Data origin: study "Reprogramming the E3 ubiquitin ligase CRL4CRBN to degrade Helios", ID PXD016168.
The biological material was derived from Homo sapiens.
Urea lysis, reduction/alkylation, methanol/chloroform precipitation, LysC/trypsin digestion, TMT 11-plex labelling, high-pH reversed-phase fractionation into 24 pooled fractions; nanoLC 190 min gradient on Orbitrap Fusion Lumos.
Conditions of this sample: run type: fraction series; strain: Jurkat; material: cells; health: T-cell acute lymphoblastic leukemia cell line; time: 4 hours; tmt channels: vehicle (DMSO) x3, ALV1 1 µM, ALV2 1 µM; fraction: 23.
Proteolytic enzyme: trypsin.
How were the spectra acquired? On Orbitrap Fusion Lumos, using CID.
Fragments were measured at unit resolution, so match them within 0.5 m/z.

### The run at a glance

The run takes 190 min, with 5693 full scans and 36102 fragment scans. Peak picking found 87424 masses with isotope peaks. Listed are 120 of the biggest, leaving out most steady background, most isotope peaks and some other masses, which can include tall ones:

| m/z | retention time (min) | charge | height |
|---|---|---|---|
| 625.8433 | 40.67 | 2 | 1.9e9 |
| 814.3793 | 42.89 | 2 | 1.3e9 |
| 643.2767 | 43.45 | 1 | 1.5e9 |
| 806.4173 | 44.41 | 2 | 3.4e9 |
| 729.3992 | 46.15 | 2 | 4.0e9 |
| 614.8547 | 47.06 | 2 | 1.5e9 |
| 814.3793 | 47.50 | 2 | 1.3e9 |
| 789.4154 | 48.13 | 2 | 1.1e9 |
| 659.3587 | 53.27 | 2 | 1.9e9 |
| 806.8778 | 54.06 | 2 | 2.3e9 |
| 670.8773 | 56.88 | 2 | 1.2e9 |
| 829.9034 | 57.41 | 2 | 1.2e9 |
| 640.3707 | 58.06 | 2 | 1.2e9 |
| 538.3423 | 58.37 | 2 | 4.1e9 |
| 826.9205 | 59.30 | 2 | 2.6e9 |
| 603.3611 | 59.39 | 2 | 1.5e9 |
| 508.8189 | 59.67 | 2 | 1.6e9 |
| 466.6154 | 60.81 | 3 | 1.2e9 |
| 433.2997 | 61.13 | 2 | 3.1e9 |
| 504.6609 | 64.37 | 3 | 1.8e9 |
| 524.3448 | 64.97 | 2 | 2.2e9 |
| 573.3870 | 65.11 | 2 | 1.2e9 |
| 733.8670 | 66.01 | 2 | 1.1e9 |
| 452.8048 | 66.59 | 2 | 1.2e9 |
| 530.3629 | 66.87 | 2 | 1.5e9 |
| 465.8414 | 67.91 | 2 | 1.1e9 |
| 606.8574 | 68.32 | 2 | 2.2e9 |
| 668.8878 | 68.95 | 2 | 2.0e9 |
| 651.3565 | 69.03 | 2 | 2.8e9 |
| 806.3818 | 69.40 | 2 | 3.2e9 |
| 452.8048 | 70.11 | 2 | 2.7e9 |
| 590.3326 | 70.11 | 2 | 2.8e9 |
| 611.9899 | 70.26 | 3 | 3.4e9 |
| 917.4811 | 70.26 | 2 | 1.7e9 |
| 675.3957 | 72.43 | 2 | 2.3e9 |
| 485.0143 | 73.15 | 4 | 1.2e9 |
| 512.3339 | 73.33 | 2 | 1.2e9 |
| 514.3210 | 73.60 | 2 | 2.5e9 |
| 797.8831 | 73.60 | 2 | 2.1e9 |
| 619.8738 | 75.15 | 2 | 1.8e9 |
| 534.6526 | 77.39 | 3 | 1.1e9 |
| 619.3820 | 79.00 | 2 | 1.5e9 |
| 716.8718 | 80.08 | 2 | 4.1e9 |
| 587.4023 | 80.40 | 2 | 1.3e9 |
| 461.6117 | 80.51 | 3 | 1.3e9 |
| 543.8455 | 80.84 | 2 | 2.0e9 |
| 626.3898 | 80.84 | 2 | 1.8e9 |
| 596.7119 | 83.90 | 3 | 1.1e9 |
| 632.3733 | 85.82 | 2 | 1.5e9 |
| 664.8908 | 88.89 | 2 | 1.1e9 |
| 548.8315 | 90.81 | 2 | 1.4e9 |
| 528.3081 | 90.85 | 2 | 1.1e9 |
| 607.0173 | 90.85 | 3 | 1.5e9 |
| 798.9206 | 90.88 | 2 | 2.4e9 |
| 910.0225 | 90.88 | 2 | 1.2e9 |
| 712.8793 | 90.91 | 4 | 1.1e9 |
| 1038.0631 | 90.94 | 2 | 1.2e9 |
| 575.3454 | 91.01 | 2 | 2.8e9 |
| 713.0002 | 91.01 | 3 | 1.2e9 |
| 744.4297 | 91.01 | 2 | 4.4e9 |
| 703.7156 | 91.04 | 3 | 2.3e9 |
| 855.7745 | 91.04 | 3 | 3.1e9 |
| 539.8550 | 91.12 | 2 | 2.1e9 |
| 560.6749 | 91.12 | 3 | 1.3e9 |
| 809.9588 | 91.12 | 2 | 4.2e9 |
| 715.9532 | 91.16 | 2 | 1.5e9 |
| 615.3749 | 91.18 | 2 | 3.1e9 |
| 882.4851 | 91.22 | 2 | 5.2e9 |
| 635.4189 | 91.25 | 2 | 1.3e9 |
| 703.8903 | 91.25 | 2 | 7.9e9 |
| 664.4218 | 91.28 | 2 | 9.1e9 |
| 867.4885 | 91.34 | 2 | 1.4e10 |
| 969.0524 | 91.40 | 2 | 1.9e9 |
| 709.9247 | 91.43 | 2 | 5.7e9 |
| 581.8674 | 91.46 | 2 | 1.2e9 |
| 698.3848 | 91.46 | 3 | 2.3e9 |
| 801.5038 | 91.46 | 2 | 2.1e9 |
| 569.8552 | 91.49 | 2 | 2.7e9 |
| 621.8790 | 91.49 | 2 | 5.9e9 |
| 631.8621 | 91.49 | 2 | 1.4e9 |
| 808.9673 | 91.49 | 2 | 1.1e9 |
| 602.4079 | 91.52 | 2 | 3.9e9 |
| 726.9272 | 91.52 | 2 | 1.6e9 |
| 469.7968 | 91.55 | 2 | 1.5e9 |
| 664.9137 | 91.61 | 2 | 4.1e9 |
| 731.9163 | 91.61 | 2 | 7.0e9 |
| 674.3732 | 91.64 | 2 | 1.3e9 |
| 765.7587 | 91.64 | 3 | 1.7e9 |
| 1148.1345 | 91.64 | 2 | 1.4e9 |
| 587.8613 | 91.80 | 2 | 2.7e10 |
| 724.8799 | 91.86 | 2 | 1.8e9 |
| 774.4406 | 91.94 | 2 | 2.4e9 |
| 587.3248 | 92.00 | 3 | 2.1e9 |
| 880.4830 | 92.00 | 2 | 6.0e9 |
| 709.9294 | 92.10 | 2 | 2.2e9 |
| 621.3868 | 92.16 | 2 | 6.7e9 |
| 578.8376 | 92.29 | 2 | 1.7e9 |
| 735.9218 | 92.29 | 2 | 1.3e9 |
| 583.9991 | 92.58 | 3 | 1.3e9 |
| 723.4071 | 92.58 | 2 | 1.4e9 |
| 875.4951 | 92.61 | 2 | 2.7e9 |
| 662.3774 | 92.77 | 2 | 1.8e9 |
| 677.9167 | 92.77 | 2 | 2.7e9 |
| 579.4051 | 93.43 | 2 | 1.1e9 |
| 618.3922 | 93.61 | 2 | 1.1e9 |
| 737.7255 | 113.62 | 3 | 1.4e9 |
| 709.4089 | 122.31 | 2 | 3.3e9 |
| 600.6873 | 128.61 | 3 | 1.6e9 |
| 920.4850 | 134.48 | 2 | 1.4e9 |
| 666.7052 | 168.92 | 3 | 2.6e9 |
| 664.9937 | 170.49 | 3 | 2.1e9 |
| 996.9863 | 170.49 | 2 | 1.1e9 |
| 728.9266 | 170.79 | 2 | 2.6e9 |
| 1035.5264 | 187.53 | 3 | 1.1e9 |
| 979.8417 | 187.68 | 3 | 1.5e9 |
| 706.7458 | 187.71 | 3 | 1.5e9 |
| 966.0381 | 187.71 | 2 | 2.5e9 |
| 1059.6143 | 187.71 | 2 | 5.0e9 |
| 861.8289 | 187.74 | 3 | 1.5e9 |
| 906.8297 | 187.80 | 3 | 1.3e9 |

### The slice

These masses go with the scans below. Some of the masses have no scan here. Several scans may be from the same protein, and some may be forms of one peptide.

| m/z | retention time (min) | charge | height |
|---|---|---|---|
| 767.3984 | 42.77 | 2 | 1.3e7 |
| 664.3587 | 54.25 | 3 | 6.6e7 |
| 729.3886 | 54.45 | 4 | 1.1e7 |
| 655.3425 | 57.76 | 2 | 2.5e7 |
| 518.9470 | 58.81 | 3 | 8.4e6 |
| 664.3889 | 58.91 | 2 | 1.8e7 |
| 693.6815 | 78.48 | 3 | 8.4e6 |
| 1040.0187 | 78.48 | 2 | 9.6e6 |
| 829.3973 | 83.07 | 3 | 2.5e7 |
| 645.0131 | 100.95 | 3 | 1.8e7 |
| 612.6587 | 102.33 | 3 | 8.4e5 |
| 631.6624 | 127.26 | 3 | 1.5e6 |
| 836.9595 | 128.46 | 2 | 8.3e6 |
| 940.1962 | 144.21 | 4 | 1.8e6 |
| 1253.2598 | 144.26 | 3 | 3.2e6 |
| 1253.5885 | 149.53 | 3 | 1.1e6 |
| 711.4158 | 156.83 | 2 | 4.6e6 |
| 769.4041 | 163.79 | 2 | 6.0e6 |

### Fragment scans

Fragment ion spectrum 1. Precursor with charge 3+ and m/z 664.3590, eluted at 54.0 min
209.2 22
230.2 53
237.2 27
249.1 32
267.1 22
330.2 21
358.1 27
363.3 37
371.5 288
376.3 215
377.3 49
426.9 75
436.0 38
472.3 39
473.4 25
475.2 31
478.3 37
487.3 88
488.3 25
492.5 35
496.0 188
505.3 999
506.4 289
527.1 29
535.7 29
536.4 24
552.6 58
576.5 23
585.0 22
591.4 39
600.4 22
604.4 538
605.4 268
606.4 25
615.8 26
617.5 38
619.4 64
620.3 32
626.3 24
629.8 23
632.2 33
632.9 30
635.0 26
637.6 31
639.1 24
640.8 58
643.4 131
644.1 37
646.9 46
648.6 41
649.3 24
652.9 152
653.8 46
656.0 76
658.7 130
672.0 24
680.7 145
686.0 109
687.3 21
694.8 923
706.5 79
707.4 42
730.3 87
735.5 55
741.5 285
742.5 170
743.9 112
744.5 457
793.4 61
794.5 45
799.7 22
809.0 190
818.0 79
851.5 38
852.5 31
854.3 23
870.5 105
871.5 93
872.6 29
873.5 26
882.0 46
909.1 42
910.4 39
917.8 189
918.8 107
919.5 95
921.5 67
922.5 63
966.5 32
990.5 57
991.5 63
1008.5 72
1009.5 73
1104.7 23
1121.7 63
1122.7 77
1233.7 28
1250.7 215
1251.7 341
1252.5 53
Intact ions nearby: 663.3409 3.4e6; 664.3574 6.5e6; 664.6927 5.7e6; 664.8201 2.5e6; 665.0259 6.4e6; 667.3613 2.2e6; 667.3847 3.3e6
Interpretation: (tmt)-QNFSSQSLEHVEK(tmt) (very strong)
Peak identities: 505.3 y2+, 694.8 b10++, 604.4 y3+, 506.4 y2+ isotope, 371.5 y4++, 741.5 y4+, 605.4 y3+ isotope, 376.3 y1+, 1250.7 b9+, 496.0 b7-H2O++, 742.5 y4+ isotope, 643.4 y9++, 658.7 prec-H2O+++, 743.9 b11++, 870.5 y5+, 487.3 y2-H2O+, 706.5 b4+, 1008.5 b7+, 921.5 b6+, 619.4 b3+, 1121.7 b8+, 793.4 b5+, 990.5 b7-H2O+, 377.3 y1+ isotope, 707.4 b4+ isotope, 472.3 b2+, 620.3 b3+ isotope, 330.2 a1+

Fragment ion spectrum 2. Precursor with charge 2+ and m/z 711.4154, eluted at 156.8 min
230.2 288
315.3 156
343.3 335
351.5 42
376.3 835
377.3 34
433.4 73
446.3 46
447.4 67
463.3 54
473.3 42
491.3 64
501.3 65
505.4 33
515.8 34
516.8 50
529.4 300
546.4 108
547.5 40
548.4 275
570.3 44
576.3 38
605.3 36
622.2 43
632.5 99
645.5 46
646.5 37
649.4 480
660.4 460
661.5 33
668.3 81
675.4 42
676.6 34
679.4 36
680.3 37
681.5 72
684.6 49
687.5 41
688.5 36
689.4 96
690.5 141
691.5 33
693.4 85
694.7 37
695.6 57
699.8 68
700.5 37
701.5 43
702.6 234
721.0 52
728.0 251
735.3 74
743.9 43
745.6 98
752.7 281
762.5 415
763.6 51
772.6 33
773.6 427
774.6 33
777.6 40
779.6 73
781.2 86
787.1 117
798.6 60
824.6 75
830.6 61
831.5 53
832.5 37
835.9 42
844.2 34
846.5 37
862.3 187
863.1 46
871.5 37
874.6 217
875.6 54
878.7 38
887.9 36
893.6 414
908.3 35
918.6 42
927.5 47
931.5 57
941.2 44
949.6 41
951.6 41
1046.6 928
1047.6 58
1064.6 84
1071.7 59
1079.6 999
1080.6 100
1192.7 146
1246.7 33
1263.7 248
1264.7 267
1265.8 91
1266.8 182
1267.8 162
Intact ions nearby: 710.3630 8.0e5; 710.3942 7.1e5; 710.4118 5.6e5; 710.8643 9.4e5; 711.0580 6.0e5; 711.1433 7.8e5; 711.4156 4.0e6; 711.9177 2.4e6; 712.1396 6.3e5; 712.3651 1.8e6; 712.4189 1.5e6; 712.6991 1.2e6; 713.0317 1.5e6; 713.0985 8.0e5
Interpretation: (tmt)-IWMLTGDK(tmt) (very strong)
Peak identities: 1079.6 y7+, 1046.6 b7+, 376.3 y1+, 649.4 y4+, 660.4 b3+, 773.6 b4+, 762.5 y5+, 893.6 y6+, 343.3 b1+, 529.4 b2+, 548.4 y3+, 702.6 prec-H2O++, 874.6 b5+, 315.3 a1+, 1080.6 y7+ isotope, 632.5 a3+, 745.6 y5-NH3+ or a4+, 491.3 y2+, 1047.6 b7+ isotope, 931.5 b6+, 763.6 y5+ isotope, 377.3 y1+ isotope, 661.5 b3+ isotope, 774.6 b4+ isotope

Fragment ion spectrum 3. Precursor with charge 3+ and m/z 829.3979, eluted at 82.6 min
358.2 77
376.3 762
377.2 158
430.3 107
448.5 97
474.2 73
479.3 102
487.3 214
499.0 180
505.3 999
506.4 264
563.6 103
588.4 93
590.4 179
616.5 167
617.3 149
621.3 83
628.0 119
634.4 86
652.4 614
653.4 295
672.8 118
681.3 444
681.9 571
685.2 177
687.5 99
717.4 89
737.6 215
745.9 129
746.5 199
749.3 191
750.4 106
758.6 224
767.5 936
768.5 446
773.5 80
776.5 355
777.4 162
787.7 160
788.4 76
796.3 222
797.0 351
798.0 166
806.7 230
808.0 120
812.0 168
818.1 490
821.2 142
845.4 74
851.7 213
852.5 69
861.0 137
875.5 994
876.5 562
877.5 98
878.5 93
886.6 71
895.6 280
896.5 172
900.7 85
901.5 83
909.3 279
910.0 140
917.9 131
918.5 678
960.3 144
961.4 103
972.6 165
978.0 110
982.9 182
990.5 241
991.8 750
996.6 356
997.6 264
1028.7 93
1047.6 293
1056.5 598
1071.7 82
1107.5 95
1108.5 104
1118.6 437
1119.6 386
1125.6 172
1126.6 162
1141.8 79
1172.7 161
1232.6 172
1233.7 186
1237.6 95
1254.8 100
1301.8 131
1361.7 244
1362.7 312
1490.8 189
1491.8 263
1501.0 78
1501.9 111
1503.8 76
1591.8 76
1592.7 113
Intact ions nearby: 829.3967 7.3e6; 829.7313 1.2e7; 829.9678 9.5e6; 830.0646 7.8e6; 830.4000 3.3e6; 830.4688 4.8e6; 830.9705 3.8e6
Interpretation: (tmt)-SLC(cam)GEVDQNEETQDFEK(tmt) (very strong)
Peak identities: 505.3 y2+, 875.5 b6+, 767.5 y4+, 376.3 y1+, 991.8 b15++, 652.4 y3+, 876.5 b6+ isotope, 768.5 y4+ isotope, 681.3 b10++, 1118.6 b8+, 1119.6 b8+ isotope, 996.6 y6+, 776.5 b5+, 653.4 y3+ isotope, 895.6 y5+, 506.4 y2+ isotope, 997.6 y6+ isotope, 1361.7 b10+, 990.5 b7+, 806.7 y11++, 796.3 b12++, 487.3 y2-H2O+, 1490.8 b11+, 499.0 y6++, 590.4 b3+, 685.2 y9++, 896.5 y5+ isotope, 1125.6 y7+, 1232.6 b9+, 777.4 b5+ isotope, 377.2 y1+ isotope, 917.9 b14++, 745.9 b11++, 628.0 y8++, 430.3 b2+, 1108.5 y7-NH3+, 563.6 y7++, 1254.8 y8+, 448.5 y5++, 634.4 y3-H2O+, 358.2 y1-H2O+, 1591.8 b12+

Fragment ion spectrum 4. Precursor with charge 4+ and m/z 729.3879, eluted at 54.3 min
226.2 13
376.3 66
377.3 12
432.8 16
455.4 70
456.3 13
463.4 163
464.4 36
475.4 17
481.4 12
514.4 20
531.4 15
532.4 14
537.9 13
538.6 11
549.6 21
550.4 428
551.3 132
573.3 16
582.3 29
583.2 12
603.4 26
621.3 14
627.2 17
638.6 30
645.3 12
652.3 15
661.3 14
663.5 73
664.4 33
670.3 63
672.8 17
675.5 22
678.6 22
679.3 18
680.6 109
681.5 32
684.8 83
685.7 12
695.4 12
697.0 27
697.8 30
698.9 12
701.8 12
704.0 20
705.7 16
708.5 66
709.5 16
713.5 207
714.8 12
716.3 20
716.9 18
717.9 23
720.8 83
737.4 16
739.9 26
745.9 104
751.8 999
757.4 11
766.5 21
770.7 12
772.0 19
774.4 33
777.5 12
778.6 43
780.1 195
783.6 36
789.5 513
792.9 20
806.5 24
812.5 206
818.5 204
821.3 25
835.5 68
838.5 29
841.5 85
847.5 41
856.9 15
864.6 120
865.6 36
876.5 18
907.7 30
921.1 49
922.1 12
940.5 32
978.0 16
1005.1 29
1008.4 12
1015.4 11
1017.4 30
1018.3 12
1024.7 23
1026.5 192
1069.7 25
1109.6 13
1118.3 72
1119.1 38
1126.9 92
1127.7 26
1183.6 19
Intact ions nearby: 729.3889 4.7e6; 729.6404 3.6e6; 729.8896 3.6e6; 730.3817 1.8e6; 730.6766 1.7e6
Interpretation: (tmt)-PQPQPSPLLSTHHTQEEDISSK(tmt) (very strong)
Peak identities: 751.8 b18+++, 789.5 b19+++, 550.4 y3+, 713.5 y17+++ or b17+++, 818.5 b20+++, 1026.5 y16++, 463.4 y2+, 551.3 y3+ isotope, 864.6 y13++ or b6+, 680.6 b4+, 1126.9 b18++, 841.5 b21-H2O+++ or b21-NH3+++, 684.8 y16+++, 455.4 b2+, 376.3 y1+, 921.1 y14++, 778.6 y5+, 464.4 y2+ isotope, 681.5 b4+ isotope, 907.7 y6+, 456.3 b2+ isotope, 377.3 y1+ isotope

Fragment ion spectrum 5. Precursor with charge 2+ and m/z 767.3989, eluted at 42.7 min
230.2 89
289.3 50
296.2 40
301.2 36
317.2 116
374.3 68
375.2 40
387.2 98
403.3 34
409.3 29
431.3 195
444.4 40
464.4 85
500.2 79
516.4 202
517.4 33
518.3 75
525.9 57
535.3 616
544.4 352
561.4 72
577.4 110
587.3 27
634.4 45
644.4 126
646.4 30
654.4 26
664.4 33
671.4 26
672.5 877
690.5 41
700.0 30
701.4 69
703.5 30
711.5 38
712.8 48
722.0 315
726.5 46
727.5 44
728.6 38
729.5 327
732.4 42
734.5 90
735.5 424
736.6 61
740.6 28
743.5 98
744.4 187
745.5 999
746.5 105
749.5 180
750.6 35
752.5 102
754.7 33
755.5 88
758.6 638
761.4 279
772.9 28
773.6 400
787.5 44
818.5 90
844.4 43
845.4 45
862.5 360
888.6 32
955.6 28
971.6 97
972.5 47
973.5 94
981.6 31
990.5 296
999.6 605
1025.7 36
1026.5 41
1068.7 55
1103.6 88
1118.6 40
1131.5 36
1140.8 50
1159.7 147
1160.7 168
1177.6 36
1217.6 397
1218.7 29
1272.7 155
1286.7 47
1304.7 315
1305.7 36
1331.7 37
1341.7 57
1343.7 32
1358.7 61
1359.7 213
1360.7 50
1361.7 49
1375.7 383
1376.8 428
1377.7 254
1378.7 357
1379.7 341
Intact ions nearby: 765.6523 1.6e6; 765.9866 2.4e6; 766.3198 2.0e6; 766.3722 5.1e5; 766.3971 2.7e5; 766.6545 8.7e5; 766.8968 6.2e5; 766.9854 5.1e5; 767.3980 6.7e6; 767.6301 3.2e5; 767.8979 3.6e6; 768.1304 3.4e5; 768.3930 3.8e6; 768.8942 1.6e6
Interpretation: (tmt)-SGGLQTPEC(cam)LSR (very strong)
Peak identities: 672.5 b5+, 758.6 prec-H2O++, 535.3 y4+, 999.6 b8+, 773.6 b6+, 1217.6 y11+, 862.5 y7+, 544.4 b4+, 990.5 y8+, 761.4 y6+, 1359.7 b11+, 516.4 a4+, 431.3 b3+, 744.4 y6-NH3+, 1160.7 y10+, 1272.7 b10+, 1159.7 b9+, 644.4 a5+, 317.2 b1+, 743.5 y6-H2O+, 971.6 a8+, 973.5 y8-NH3+, 1103.6 y9+, 755.5 b6-H2O+, 518.3 y4-NH3+, 374.3 b2+, 1341.7 b11-H2O+, 1360.7 b11+ isotope, 289.3 a1+, 845.4 y7-NH3+, 844.4 y7-H2O+, 1331.7 a11+, 403.3 a3+, 664.4 y5+, 981.6 b8-H2O+, 646.4 y5-H2O+, 1218.7 y11+ isotope, 654.4 b5-H2O+

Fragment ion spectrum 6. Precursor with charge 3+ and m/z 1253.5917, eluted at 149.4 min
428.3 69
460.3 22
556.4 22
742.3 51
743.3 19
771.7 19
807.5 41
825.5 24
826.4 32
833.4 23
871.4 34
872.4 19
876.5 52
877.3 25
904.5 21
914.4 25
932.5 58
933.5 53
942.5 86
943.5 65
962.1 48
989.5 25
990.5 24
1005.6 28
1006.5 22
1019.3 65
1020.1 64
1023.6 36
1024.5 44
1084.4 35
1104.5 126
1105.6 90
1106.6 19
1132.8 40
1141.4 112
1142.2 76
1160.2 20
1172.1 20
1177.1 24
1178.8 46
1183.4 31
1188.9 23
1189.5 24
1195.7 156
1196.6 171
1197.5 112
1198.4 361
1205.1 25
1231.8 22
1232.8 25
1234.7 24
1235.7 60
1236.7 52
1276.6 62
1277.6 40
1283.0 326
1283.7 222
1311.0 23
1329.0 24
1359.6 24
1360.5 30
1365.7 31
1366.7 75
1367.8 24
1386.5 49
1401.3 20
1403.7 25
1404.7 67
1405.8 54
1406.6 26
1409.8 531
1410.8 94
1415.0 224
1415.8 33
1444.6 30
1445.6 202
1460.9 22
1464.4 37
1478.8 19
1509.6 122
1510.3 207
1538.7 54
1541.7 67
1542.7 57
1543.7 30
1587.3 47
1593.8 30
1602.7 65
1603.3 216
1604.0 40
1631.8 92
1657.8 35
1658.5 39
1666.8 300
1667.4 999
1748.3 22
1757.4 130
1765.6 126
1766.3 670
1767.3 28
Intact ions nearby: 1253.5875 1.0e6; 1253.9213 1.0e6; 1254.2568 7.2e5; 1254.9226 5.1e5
Interpretation: (tmt)-DDQGSTVGN(deam)GDQHPLGLDEDLLGPGVAEGEGAPTPN (strong)
Peak identities: 1283.0 b23++, 1666.8 b32++, 1195.7 y13+, 1104.5 b9+, 1765.6 b34++, 1509.6 b28++, 1141.4 b20++, 1105.6 b9+ isotope, 942.5 y10+, 428.3 y4+, 1541.7 b13+, 1404.7 b12+, 943.5 y10+ isotope, 1276.6 b11+, 932.5 b7+, 1542.7 b13+ isotope, 1405.8 b12+ isotope, 742.3 y8+, 1024.5 y11-NH3+, 1277.6 b11+ isotope, 1023.6 y11-H2O+, 871.4 y9+, 1365.7 y15+, 1593.8 y17+, 989.5 b8+, 1234.7 y14-H2O+, 833.4 b6+, 460.3 b2+, 556.4 y6+, 743.3 y8+ isotope, 872.4 y9+ isotope, 1478.8 y16+

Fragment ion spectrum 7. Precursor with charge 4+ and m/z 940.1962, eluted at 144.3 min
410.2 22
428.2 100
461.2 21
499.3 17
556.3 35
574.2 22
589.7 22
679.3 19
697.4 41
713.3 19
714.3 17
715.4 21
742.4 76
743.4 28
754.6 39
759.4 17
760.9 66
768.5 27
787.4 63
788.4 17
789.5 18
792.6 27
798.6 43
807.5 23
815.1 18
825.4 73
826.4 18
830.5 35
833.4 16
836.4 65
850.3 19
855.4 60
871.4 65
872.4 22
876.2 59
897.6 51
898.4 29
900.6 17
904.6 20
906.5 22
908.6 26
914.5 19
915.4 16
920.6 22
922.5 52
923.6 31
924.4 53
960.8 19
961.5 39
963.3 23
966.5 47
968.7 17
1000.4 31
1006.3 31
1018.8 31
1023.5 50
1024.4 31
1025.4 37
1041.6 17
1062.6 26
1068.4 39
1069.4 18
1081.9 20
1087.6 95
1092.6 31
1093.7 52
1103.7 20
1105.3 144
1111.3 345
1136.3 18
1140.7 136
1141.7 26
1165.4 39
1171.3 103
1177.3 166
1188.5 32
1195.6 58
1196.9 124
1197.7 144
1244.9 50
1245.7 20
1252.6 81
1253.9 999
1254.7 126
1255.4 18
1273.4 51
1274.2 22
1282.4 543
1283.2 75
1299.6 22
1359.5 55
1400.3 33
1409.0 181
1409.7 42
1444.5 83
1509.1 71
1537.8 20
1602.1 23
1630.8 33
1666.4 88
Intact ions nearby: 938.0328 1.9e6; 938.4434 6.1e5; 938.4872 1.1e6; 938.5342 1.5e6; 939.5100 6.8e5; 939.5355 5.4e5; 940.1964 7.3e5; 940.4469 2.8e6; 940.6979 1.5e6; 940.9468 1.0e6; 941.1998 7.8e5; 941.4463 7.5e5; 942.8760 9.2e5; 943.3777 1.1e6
Relative to scan 6, this peptide measures about 1.00 Da lighter. Shared peaks include scan 6's y4+, y6+, y8+, y9+ and y13+.
Interpretation: (tmt)-DDQGSTVGNGDQHPLGLDEDLLGPGVAEGEGAPTPN (very strong)
Peak identities: 1253.9 b22++, 1282.4 b23++, 1409.0 b26++, 1140.7 b20++, 1196.9 b21++, 428.2 y4+, 1444.5 b27++, 1252.6 y14+, 742.4 y8+, 871.4 y9+, 1195.6 y13+, 924.4 y10-H2O+, 1023.5 y11-H2O+, 556.3 y6+, 743.4 y8+ isotope, 872.4 y9+ isotope, 410.2 y4-H2O+, 715.4 b5-NH3+, 1103.7 b9+

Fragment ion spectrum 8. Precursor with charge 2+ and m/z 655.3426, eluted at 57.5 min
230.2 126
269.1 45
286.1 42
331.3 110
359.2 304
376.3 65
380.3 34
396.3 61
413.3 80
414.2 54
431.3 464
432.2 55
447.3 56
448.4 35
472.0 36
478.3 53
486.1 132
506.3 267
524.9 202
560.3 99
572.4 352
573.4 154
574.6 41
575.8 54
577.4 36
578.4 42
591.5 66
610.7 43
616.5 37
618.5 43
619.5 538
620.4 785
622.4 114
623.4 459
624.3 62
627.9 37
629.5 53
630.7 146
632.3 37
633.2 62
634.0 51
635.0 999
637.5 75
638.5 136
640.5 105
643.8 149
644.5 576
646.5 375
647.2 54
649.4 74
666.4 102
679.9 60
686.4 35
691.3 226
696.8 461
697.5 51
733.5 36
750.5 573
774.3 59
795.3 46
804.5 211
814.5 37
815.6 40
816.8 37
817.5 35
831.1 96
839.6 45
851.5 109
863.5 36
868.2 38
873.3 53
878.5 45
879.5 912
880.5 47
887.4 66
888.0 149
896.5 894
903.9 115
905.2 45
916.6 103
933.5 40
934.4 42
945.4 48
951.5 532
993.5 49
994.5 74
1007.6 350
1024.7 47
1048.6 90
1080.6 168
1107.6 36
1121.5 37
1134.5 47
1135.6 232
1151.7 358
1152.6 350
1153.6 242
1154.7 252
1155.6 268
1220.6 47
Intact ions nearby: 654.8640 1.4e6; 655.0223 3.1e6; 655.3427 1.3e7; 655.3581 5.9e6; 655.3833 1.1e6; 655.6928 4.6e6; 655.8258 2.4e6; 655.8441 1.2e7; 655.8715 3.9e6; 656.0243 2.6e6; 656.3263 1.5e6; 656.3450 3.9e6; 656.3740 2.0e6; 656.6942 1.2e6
Interpretation: (tmt)-EFLMEQQR (very strong)
Peak identities: 879.5 b5+, 750.5 b4+, 619.5 b3+, 951.5 y7+, 431.3 y3+, 646.5 prec-H2O++, 1007.6 b6+, 359.2 b1+, 506.3 b2+, 1135.6 b7+, 691.3 y5+, 804.5 y6+, 331.3 a1+, 851.5 a5+, 560.3 y4+, 413.3 y3-H2O+, 591.5 a3+, 432.2 y3+ isotope, 478.3 a2+, 880.5 b5+ isotope, 933.5 y7-H2O+

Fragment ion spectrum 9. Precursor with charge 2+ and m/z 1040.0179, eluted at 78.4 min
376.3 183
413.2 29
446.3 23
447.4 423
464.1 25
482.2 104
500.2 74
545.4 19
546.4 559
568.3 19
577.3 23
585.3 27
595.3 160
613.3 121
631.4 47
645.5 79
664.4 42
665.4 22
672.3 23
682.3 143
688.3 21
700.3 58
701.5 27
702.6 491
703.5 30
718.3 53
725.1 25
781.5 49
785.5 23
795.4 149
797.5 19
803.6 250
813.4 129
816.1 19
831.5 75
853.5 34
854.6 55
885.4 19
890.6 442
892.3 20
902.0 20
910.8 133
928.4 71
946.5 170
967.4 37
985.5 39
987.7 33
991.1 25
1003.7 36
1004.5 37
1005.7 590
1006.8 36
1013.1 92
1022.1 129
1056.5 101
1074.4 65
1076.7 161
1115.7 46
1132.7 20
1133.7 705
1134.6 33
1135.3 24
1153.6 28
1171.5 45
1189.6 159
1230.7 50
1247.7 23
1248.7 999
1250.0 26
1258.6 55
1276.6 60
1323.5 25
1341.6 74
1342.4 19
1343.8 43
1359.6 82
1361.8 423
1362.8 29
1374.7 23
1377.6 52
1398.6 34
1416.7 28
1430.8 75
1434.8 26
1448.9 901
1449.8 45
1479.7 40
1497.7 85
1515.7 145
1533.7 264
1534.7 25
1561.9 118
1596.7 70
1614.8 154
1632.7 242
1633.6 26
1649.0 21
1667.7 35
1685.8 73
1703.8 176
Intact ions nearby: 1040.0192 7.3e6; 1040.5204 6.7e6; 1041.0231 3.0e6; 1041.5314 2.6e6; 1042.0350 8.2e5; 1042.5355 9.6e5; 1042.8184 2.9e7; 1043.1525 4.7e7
Interpretation: EEDGSLSLDGADSTGVVAK(tmt) (very strong)
Peak identities: 1248.7 y11+, 1448.9 y13+, 1133.7 y10+, 1005.7 y8+, 546.4 y3+, 702.6 y5+, 890.6 y7+, 447.4 y2+, 1361.8 y12+, 1533.7 b16+, 803.6 y6+, 1632.7 b17+, 376.3 y1+, 1703.8 b18+, 946.5 b9+, 1076.7 y9+, 1189.6 b12+, 1614.8 b17-H2O+, 1515.7 b16-H2O+, 813.4 b8-H2O+, 613.3 b6-H2O+, 1561.9 y14+, 1056.5 b11-H2O+, 1359.6 b14-H2O+, 645.5 y4+, 1430.8 y13-H2O+, 831.5 b8+, 500.2 b5-H2O+, 1685.8 b18-H2O+, 928.4 b9-H2O+, 1074.4 b11+, 1276.6 b13+, 700.3 b7-H2O+, 1258.6 b13-H2O+, 718.3 b7+, 1377.6 b14+, 1230.7 y11-H2O+, 781.5 y14++, 631.4 b6+, 1115.7 y10-H2O+, 1171.5 b12-H2O+, 1449.8 y13+ isotope, 1343.8 y12-H2O+, 985.5 b10-H2O+, 1006.8 y8+ isotope, 987.7 y8-H2O+, 1134.6 y10+ isotope, 703.5 y5+ isotope, 413.2 b4-H2O+, 1362.8 y12+ isotope, 1416.7 b15-H2O+, 701.5 b7-H2O+ isotope, 1633.6 b17+ isotope, 1434.8 b15+, 725.1 y13++, 1534.7 b16+ isotope, 785.5 y6-H2O+, 1649.0 y15+

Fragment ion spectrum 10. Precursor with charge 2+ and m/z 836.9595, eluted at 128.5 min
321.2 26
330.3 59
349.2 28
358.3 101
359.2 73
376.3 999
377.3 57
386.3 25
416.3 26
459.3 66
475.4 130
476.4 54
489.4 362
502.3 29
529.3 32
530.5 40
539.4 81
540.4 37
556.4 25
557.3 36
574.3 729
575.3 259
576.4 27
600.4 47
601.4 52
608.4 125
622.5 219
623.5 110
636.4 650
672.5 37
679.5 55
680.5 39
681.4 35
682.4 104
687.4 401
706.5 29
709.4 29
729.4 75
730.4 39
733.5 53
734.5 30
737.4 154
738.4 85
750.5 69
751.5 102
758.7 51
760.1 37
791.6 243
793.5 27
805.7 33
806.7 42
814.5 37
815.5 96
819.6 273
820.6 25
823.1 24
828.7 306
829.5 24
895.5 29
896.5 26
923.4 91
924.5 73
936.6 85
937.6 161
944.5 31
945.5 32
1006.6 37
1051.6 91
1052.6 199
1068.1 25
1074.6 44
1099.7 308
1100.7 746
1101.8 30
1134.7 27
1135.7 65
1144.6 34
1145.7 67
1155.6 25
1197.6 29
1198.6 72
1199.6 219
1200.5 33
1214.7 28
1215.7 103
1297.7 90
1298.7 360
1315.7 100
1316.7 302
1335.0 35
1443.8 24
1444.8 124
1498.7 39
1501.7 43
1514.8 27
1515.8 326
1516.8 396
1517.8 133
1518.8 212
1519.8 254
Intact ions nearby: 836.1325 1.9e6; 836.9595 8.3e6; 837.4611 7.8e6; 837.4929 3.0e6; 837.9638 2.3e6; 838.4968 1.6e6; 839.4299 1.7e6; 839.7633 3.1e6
Interpretation: (tmt)-QTDYWQFVK(tmt) (very strong)
Peak identities: 376.3 y1+, 574.3 b3+, 1298.7 y8-NH3+, 1099.7 y6+, 575.3 b3+ isotope, 622.5 y3+, 737.4 b4+, 475.4 y2+, 623.5 y3+ isotope, 358.3 b1+, 1315.7 y8+, 923.4 b5+, 1051.6 b6+, 1297.7 b8+ or y8-H2O+, 936.6 y5+, 738.4 b4+ isotope, 1198.6 b7+, 750.5 y4+, 459.3 b2+, 330.3 a1+, 377.3 y1+ isotope, 476.4 y2+ isotope, 733.5 y4-NH3+, 557.3 b3-NH3+, 734.5 y4-NH3+ isotope, 1197.6 y7-NH3+, 709.4 a4+, 895.5 a5+, 1214.7 y7+, 556.4 b3-H2O+

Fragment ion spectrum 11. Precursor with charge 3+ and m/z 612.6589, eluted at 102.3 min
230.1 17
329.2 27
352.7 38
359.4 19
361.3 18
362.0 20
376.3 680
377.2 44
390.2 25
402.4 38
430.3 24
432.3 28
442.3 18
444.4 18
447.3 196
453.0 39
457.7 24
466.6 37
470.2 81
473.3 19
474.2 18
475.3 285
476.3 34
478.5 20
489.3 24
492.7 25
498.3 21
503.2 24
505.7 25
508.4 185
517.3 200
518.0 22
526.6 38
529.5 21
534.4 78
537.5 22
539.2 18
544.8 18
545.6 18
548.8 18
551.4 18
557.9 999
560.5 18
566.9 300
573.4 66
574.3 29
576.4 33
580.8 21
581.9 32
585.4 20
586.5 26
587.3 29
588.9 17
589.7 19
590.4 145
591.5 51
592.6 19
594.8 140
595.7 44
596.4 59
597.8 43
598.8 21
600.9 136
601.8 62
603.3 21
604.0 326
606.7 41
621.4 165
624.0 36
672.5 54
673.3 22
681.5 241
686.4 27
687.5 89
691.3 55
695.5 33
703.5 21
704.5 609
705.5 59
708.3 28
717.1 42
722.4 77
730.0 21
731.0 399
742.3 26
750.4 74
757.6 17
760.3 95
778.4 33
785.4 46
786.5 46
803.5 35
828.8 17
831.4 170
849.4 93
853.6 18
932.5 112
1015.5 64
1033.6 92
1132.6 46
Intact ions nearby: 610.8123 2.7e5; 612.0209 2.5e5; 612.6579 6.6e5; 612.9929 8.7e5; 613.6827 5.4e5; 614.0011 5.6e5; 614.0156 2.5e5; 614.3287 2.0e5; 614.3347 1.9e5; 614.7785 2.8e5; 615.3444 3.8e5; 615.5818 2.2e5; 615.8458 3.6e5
Interpretation: (tmt)-MPDPDFTVNDVK(tmt) (very strong)
Peak identities: 557.9 b8-H2O++, 376.3 y1+, 704.5 y4+, 731.0 b11++, 566.9 b8++, 475.3 y2+, 681.5 b10++, 517.3 b7++ or y7-H2O++, 508.4 b7-H2O++, 590.4 y3+, 932.5 b6+, 1033.6 b7+, 687.5 y4-NH3+, 1015.5 b7-H2O+, 705.5 y4+ isotope, 591.5 y3+ isotope, 786.5 y5-NH3+, 785.4 b5+, 1132.6 b8+, 377.2 y1+ isotope, 453.0 y6++, 803.5 y5+, 476.3 y2+ isotope, 686.4 y4-H2O+, 430.3 a2+, 361.3 b1+

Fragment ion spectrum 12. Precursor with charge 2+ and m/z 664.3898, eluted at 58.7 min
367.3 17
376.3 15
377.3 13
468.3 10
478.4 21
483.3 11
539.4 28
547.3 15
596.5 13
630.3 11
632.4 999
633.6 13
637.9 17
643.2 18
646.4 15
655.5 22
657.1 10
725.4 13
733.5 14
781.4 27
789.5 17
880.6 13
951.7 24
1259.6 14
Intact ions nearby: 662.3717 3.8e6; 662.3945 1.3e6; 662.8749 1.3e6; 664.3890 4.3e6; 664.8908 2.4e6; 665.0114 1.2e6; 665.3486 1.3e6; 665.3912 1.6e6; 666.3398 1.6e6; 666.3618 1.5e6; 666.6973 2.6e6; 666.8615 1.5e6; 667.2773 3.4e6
Interpretation: (tmt)-M(ox)AVIEYK(tmt) (strong)
Peak identities: 632.4 a4+, 539.4 y2+, 781.4 y4+, 951.7 y6+, 655.5 prec-H2O++, 789.5 b5+, 376.3 y1+, 547.3 b3+

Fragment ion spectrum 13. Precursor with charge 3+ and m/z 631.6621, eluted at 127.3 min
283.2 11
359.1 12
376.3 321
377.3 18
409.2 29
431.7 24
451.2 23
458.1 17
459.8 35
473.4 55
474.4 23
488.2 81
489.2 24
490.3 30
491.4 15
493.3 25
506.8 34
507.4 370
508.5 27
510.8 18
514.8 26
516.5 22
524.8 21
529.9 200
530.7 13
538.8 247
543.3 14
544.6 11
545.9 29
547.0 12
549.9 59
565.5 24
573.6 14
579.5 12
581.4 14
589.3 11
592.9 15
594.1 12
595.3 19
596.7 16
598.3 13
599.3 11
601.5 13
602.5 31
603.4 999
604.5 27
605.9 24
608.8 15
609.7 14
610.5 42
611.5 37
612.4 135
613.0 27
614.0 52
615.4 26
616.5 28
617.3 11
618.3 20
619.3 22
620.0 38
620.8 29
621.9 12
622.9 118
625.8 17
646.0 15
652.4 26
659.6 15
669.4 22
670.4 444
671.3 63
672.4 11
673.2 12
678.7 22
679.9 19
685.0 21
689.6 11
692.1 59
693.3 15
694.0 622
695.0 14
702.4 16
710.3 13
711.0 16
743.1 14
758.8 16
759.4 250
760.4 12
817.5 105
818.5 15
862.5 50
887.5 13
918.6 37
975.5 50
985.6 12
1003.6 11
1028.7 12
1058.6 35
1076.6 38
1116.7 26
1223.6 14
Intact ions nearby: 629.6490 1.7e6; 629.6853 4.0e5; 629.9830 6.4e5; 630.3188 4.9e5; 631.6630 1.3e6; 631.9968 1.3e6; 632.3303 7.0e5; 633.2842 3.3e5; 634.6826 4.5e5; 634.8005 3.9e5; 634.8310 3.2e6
Interpretation: (tmt)-DESTAEITFYMK(tmt) (very strong)
Peak identities: 603.4 b9-H2O++, 694.0 b10++, 670.4 y3+, 507.4 y2+, 376.3 y1+, 759.4 b11++, 538.8 b8++, 529.9 b8-H2O++, 612.4 b9++, 817.5 y4+, 488.2 b7++, 671.3 y3+ isotope, 975.5 b7+, 862.5 b6+, 1076.6 b8+, 918.6 y5+, 1058.6 b8-H2O+, 616.5 y8++, 508.5 y2+ isotope, 516.5 y6++, 377.3 y1+ isotope, 818.5 y4+ isotope

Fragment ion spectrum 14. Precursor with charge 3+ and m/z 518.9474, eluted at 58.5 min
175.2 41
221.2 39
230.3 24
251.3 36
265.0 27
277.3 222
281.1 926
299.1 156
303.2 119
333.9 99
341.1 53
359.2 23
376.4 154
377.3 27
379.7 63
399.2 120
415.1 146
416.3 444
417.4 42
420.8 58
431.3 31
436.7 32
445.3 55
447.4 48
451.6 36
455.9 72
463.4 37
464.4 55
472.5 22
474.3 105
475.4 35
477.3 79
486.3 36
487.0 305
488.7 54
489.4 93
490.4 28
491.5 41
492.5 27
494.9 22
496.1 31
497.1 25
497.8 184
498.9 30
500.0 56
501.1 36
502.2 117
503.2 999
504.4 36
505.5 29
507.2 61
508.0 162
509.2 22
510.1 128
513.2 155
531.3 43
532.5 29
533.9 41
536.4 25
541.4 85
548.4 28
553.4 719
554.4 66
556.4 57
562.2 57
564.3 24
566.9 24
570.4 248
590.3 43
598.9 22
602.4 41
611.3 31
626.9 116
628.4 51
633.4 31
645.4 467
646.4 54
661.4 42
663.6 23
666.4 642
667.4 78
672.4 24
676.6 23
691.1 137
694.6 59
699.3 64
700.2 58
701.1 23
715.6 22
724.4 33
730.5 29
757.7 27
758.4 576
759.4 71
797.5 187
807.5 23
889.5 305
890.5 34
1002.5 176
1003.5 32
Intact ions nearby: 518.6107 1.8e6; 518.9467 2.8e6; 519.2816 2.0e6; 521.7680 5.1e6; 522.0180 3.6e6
Interpretation: (tmt)-EDGNLMLHLQR (very strong)
Peak identities: 503.2 a3+, 553.4 y4+, 666.4 y5+, 758.4 b5+, 645.4 b4+, 416.3 y3+, 889.5 b6+, 570.4 b8++, 277.3 y4++, 797.5 y6+, 1002.5 b7+, 691.1 b10++, 399.2 y6++ or y3-NH3+, 303.2 y2+, 502.2 b7++, 626.9 b9++, 474.3 b2+, 333.9 y5++, 541.4 y9++, 667.4 y5+ isotope, 759.4 b5+ isotope, 554.4 y4+ isotope, 646.4 b4+ isotope, 531.3 b3+, 417.4 y3+ isotope, 175.2 y1+, 475.4 b2+ isotope, 890.5 b6+ isotope, 1003.5 b7+ isotope, 536.4 y4-NH3+, 359.2 b1+

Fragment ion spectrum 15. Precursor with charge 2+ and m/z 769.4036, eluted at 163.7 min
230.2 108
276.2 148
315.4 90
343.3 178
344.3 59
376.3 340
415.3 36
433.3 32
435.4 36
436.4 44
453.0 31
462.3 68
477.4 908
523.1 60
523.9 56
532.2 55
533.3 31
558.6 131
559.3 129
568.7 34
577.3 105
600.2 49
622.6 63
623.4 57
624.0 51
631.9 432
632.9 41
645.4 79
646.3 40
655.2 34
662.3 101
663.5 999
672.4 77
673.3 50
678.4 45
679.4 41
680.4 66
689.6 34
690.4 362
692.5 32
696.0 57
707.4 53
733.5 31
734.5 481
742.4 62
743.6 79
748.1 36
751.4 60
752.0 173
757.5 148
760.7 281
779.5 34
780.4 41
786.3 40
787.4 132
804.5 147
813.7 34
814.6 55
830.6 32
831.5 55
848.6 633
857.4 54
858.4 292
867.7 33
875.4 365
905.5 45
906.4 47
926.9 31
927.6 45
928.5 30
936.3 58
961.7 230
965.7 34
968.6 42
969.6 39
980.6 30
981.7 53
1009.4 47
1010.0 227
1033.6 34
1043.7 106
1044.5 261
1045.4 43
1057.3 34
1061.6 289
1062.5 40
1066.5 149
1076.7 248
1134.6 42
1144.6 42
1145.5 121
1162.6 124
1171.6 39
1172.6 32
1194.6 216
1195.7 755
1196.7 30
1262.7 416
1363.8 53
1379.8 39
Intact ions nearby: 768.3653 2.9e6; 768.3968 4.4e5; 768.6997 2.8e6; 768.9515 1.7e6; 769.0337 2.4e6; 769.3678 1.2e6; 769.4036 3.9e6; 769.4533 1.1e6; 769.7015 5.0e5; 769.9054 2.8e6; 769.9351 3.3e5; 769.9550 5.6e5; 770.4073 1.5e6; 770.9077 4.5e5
Interpretation: FQWDLNAWTK(tmt) (very strong)
Peak identities: 663.5 y3+, 477.4 y2+, 848.6 y5+, 734.5 y4+, 631.9 y8++, 1262.7 y8+, 875.4 b7+, 690.4 b5+, 376.3 y1+, 858.4 b7-NH3+, 1061.6 b8+, 760.7 prec-H2O++, 1044.5 b8-NH3+, 1076.7 y7+, 961.7 y6+, 276.2 b2+, 804.5 b6+, 787.4 b6-NH3+, 1162.6 b9+, 1145.5 b9-NH3+, 1043.7 b8-H2O+, 577.3 b4+, 672.4 b5-H2O+, 462.3 b3+, 831.5 y5-NH3+, 857.4 b7-H2O+, 1045.4 b8-NH3+ isotope, 1144.6 b9-H2O+, 1134.6 a9+, 786.3 b6-H2O+, 1062.5 b8+ isotope

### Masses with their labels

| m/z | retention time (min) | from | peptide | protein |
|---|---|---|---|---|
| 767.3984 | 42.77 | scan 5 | (tmt)-SGGLQTPEC(cam)LSR | FOXK1 |
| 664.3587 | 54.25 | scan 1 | (tmt)-QNFSSQSLEHVEK(tmt) | ERCC6L |
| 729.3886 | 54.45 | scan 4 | (tmt)-PQPQPSPLLSTHHTQEEDISSK(tmt) | ERCC6L |
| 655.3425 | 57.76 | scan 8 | (tmt)-EFLMEQQR | ERCC6L |
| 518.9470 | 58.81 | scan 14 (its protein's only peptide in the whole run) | (tmt)-EDGNLMLHLQR | TNIP1 (rests on one peptide) |
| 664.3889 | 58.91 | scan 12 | (tmt)-M(ox)AVIEYK(tmt) | MRPL17 |
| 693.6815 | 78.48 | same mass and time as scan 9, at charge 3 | EEDGSLSLDGADSTGVVAK(tmt) | TRIM28 |
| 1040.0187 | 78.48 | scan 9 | EEDGSLSLDGADSTGVVAK(tmt) | TRIM28 |
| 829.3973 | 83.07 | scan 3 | (tmt)-SLC(cam)GEVDQNEETQDFEK(tmt) | KDM2A |
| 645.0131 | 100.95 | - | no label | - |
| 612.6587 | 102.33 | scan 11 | (tmt)-MPDPDFTVNDVK(tmt) | KDM2A |
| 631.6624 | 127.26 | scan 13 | (tmt)-DESTAEITFYMK(tmt) | ATP9B |
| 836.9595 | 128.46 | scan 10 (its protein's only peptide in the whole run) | (tmt)-QTDYWQFVK(tmt) | RUBCN (rests on one peptide) |
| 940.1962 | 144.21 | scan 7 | (tmt)-DDQGSTVGNGDQHPLGLDEDLLGPGVAEGEGAPTPN | PTDSS2 |
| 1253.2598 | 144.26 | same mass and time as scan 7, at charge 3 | (tmt)-DDQGSTVGNGDQHPLGLDEDLLGPGVAEGEGAPTPN | PTDSS2 |
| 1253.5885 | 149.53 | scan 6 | (tmt)-DDQGSTVGN(deam)GDQHPLGLDEDLLGPGVAEGEGAPTPN | PTDSS2 |
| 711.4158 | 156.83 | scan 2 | (tmt)-IWMLTGDK(tmt) | ATP9B (or a close relative) |
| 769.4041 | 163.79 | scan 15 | FQWDLNAWTK(tmt) | TRIM28 |

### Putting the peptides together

- Scans 1, 4 and 8: 3 peptides of DNA excision repair protein ERCC-6-like (ERCC6L, Q2NKX8). These scans cover residues 716-723, 750-771 and 965-977 of its 1250 residues.
- Scans 2 and 13: 2 peptides of Probable phospholipid-transporting ATPase IIB (ATP9B, O43861). These scans cover residues 646-657 and 762-769 of its 1147 residues. 1 of the peptides could also come from a close relative.
- Scans 3 and 11: 2 peptides of Lysine-specific demethylase 2A (KDM2A, Q9Y2K7). These scans cover residues 88-99 and 621-637 of its 1162 residues.
- Scans 9 and 15: 2 peptides of Transcription intermediary factor 1-beta (TRIM28, Q13263). These scans cover residues 391-400 and 677-695 of its 835 residues.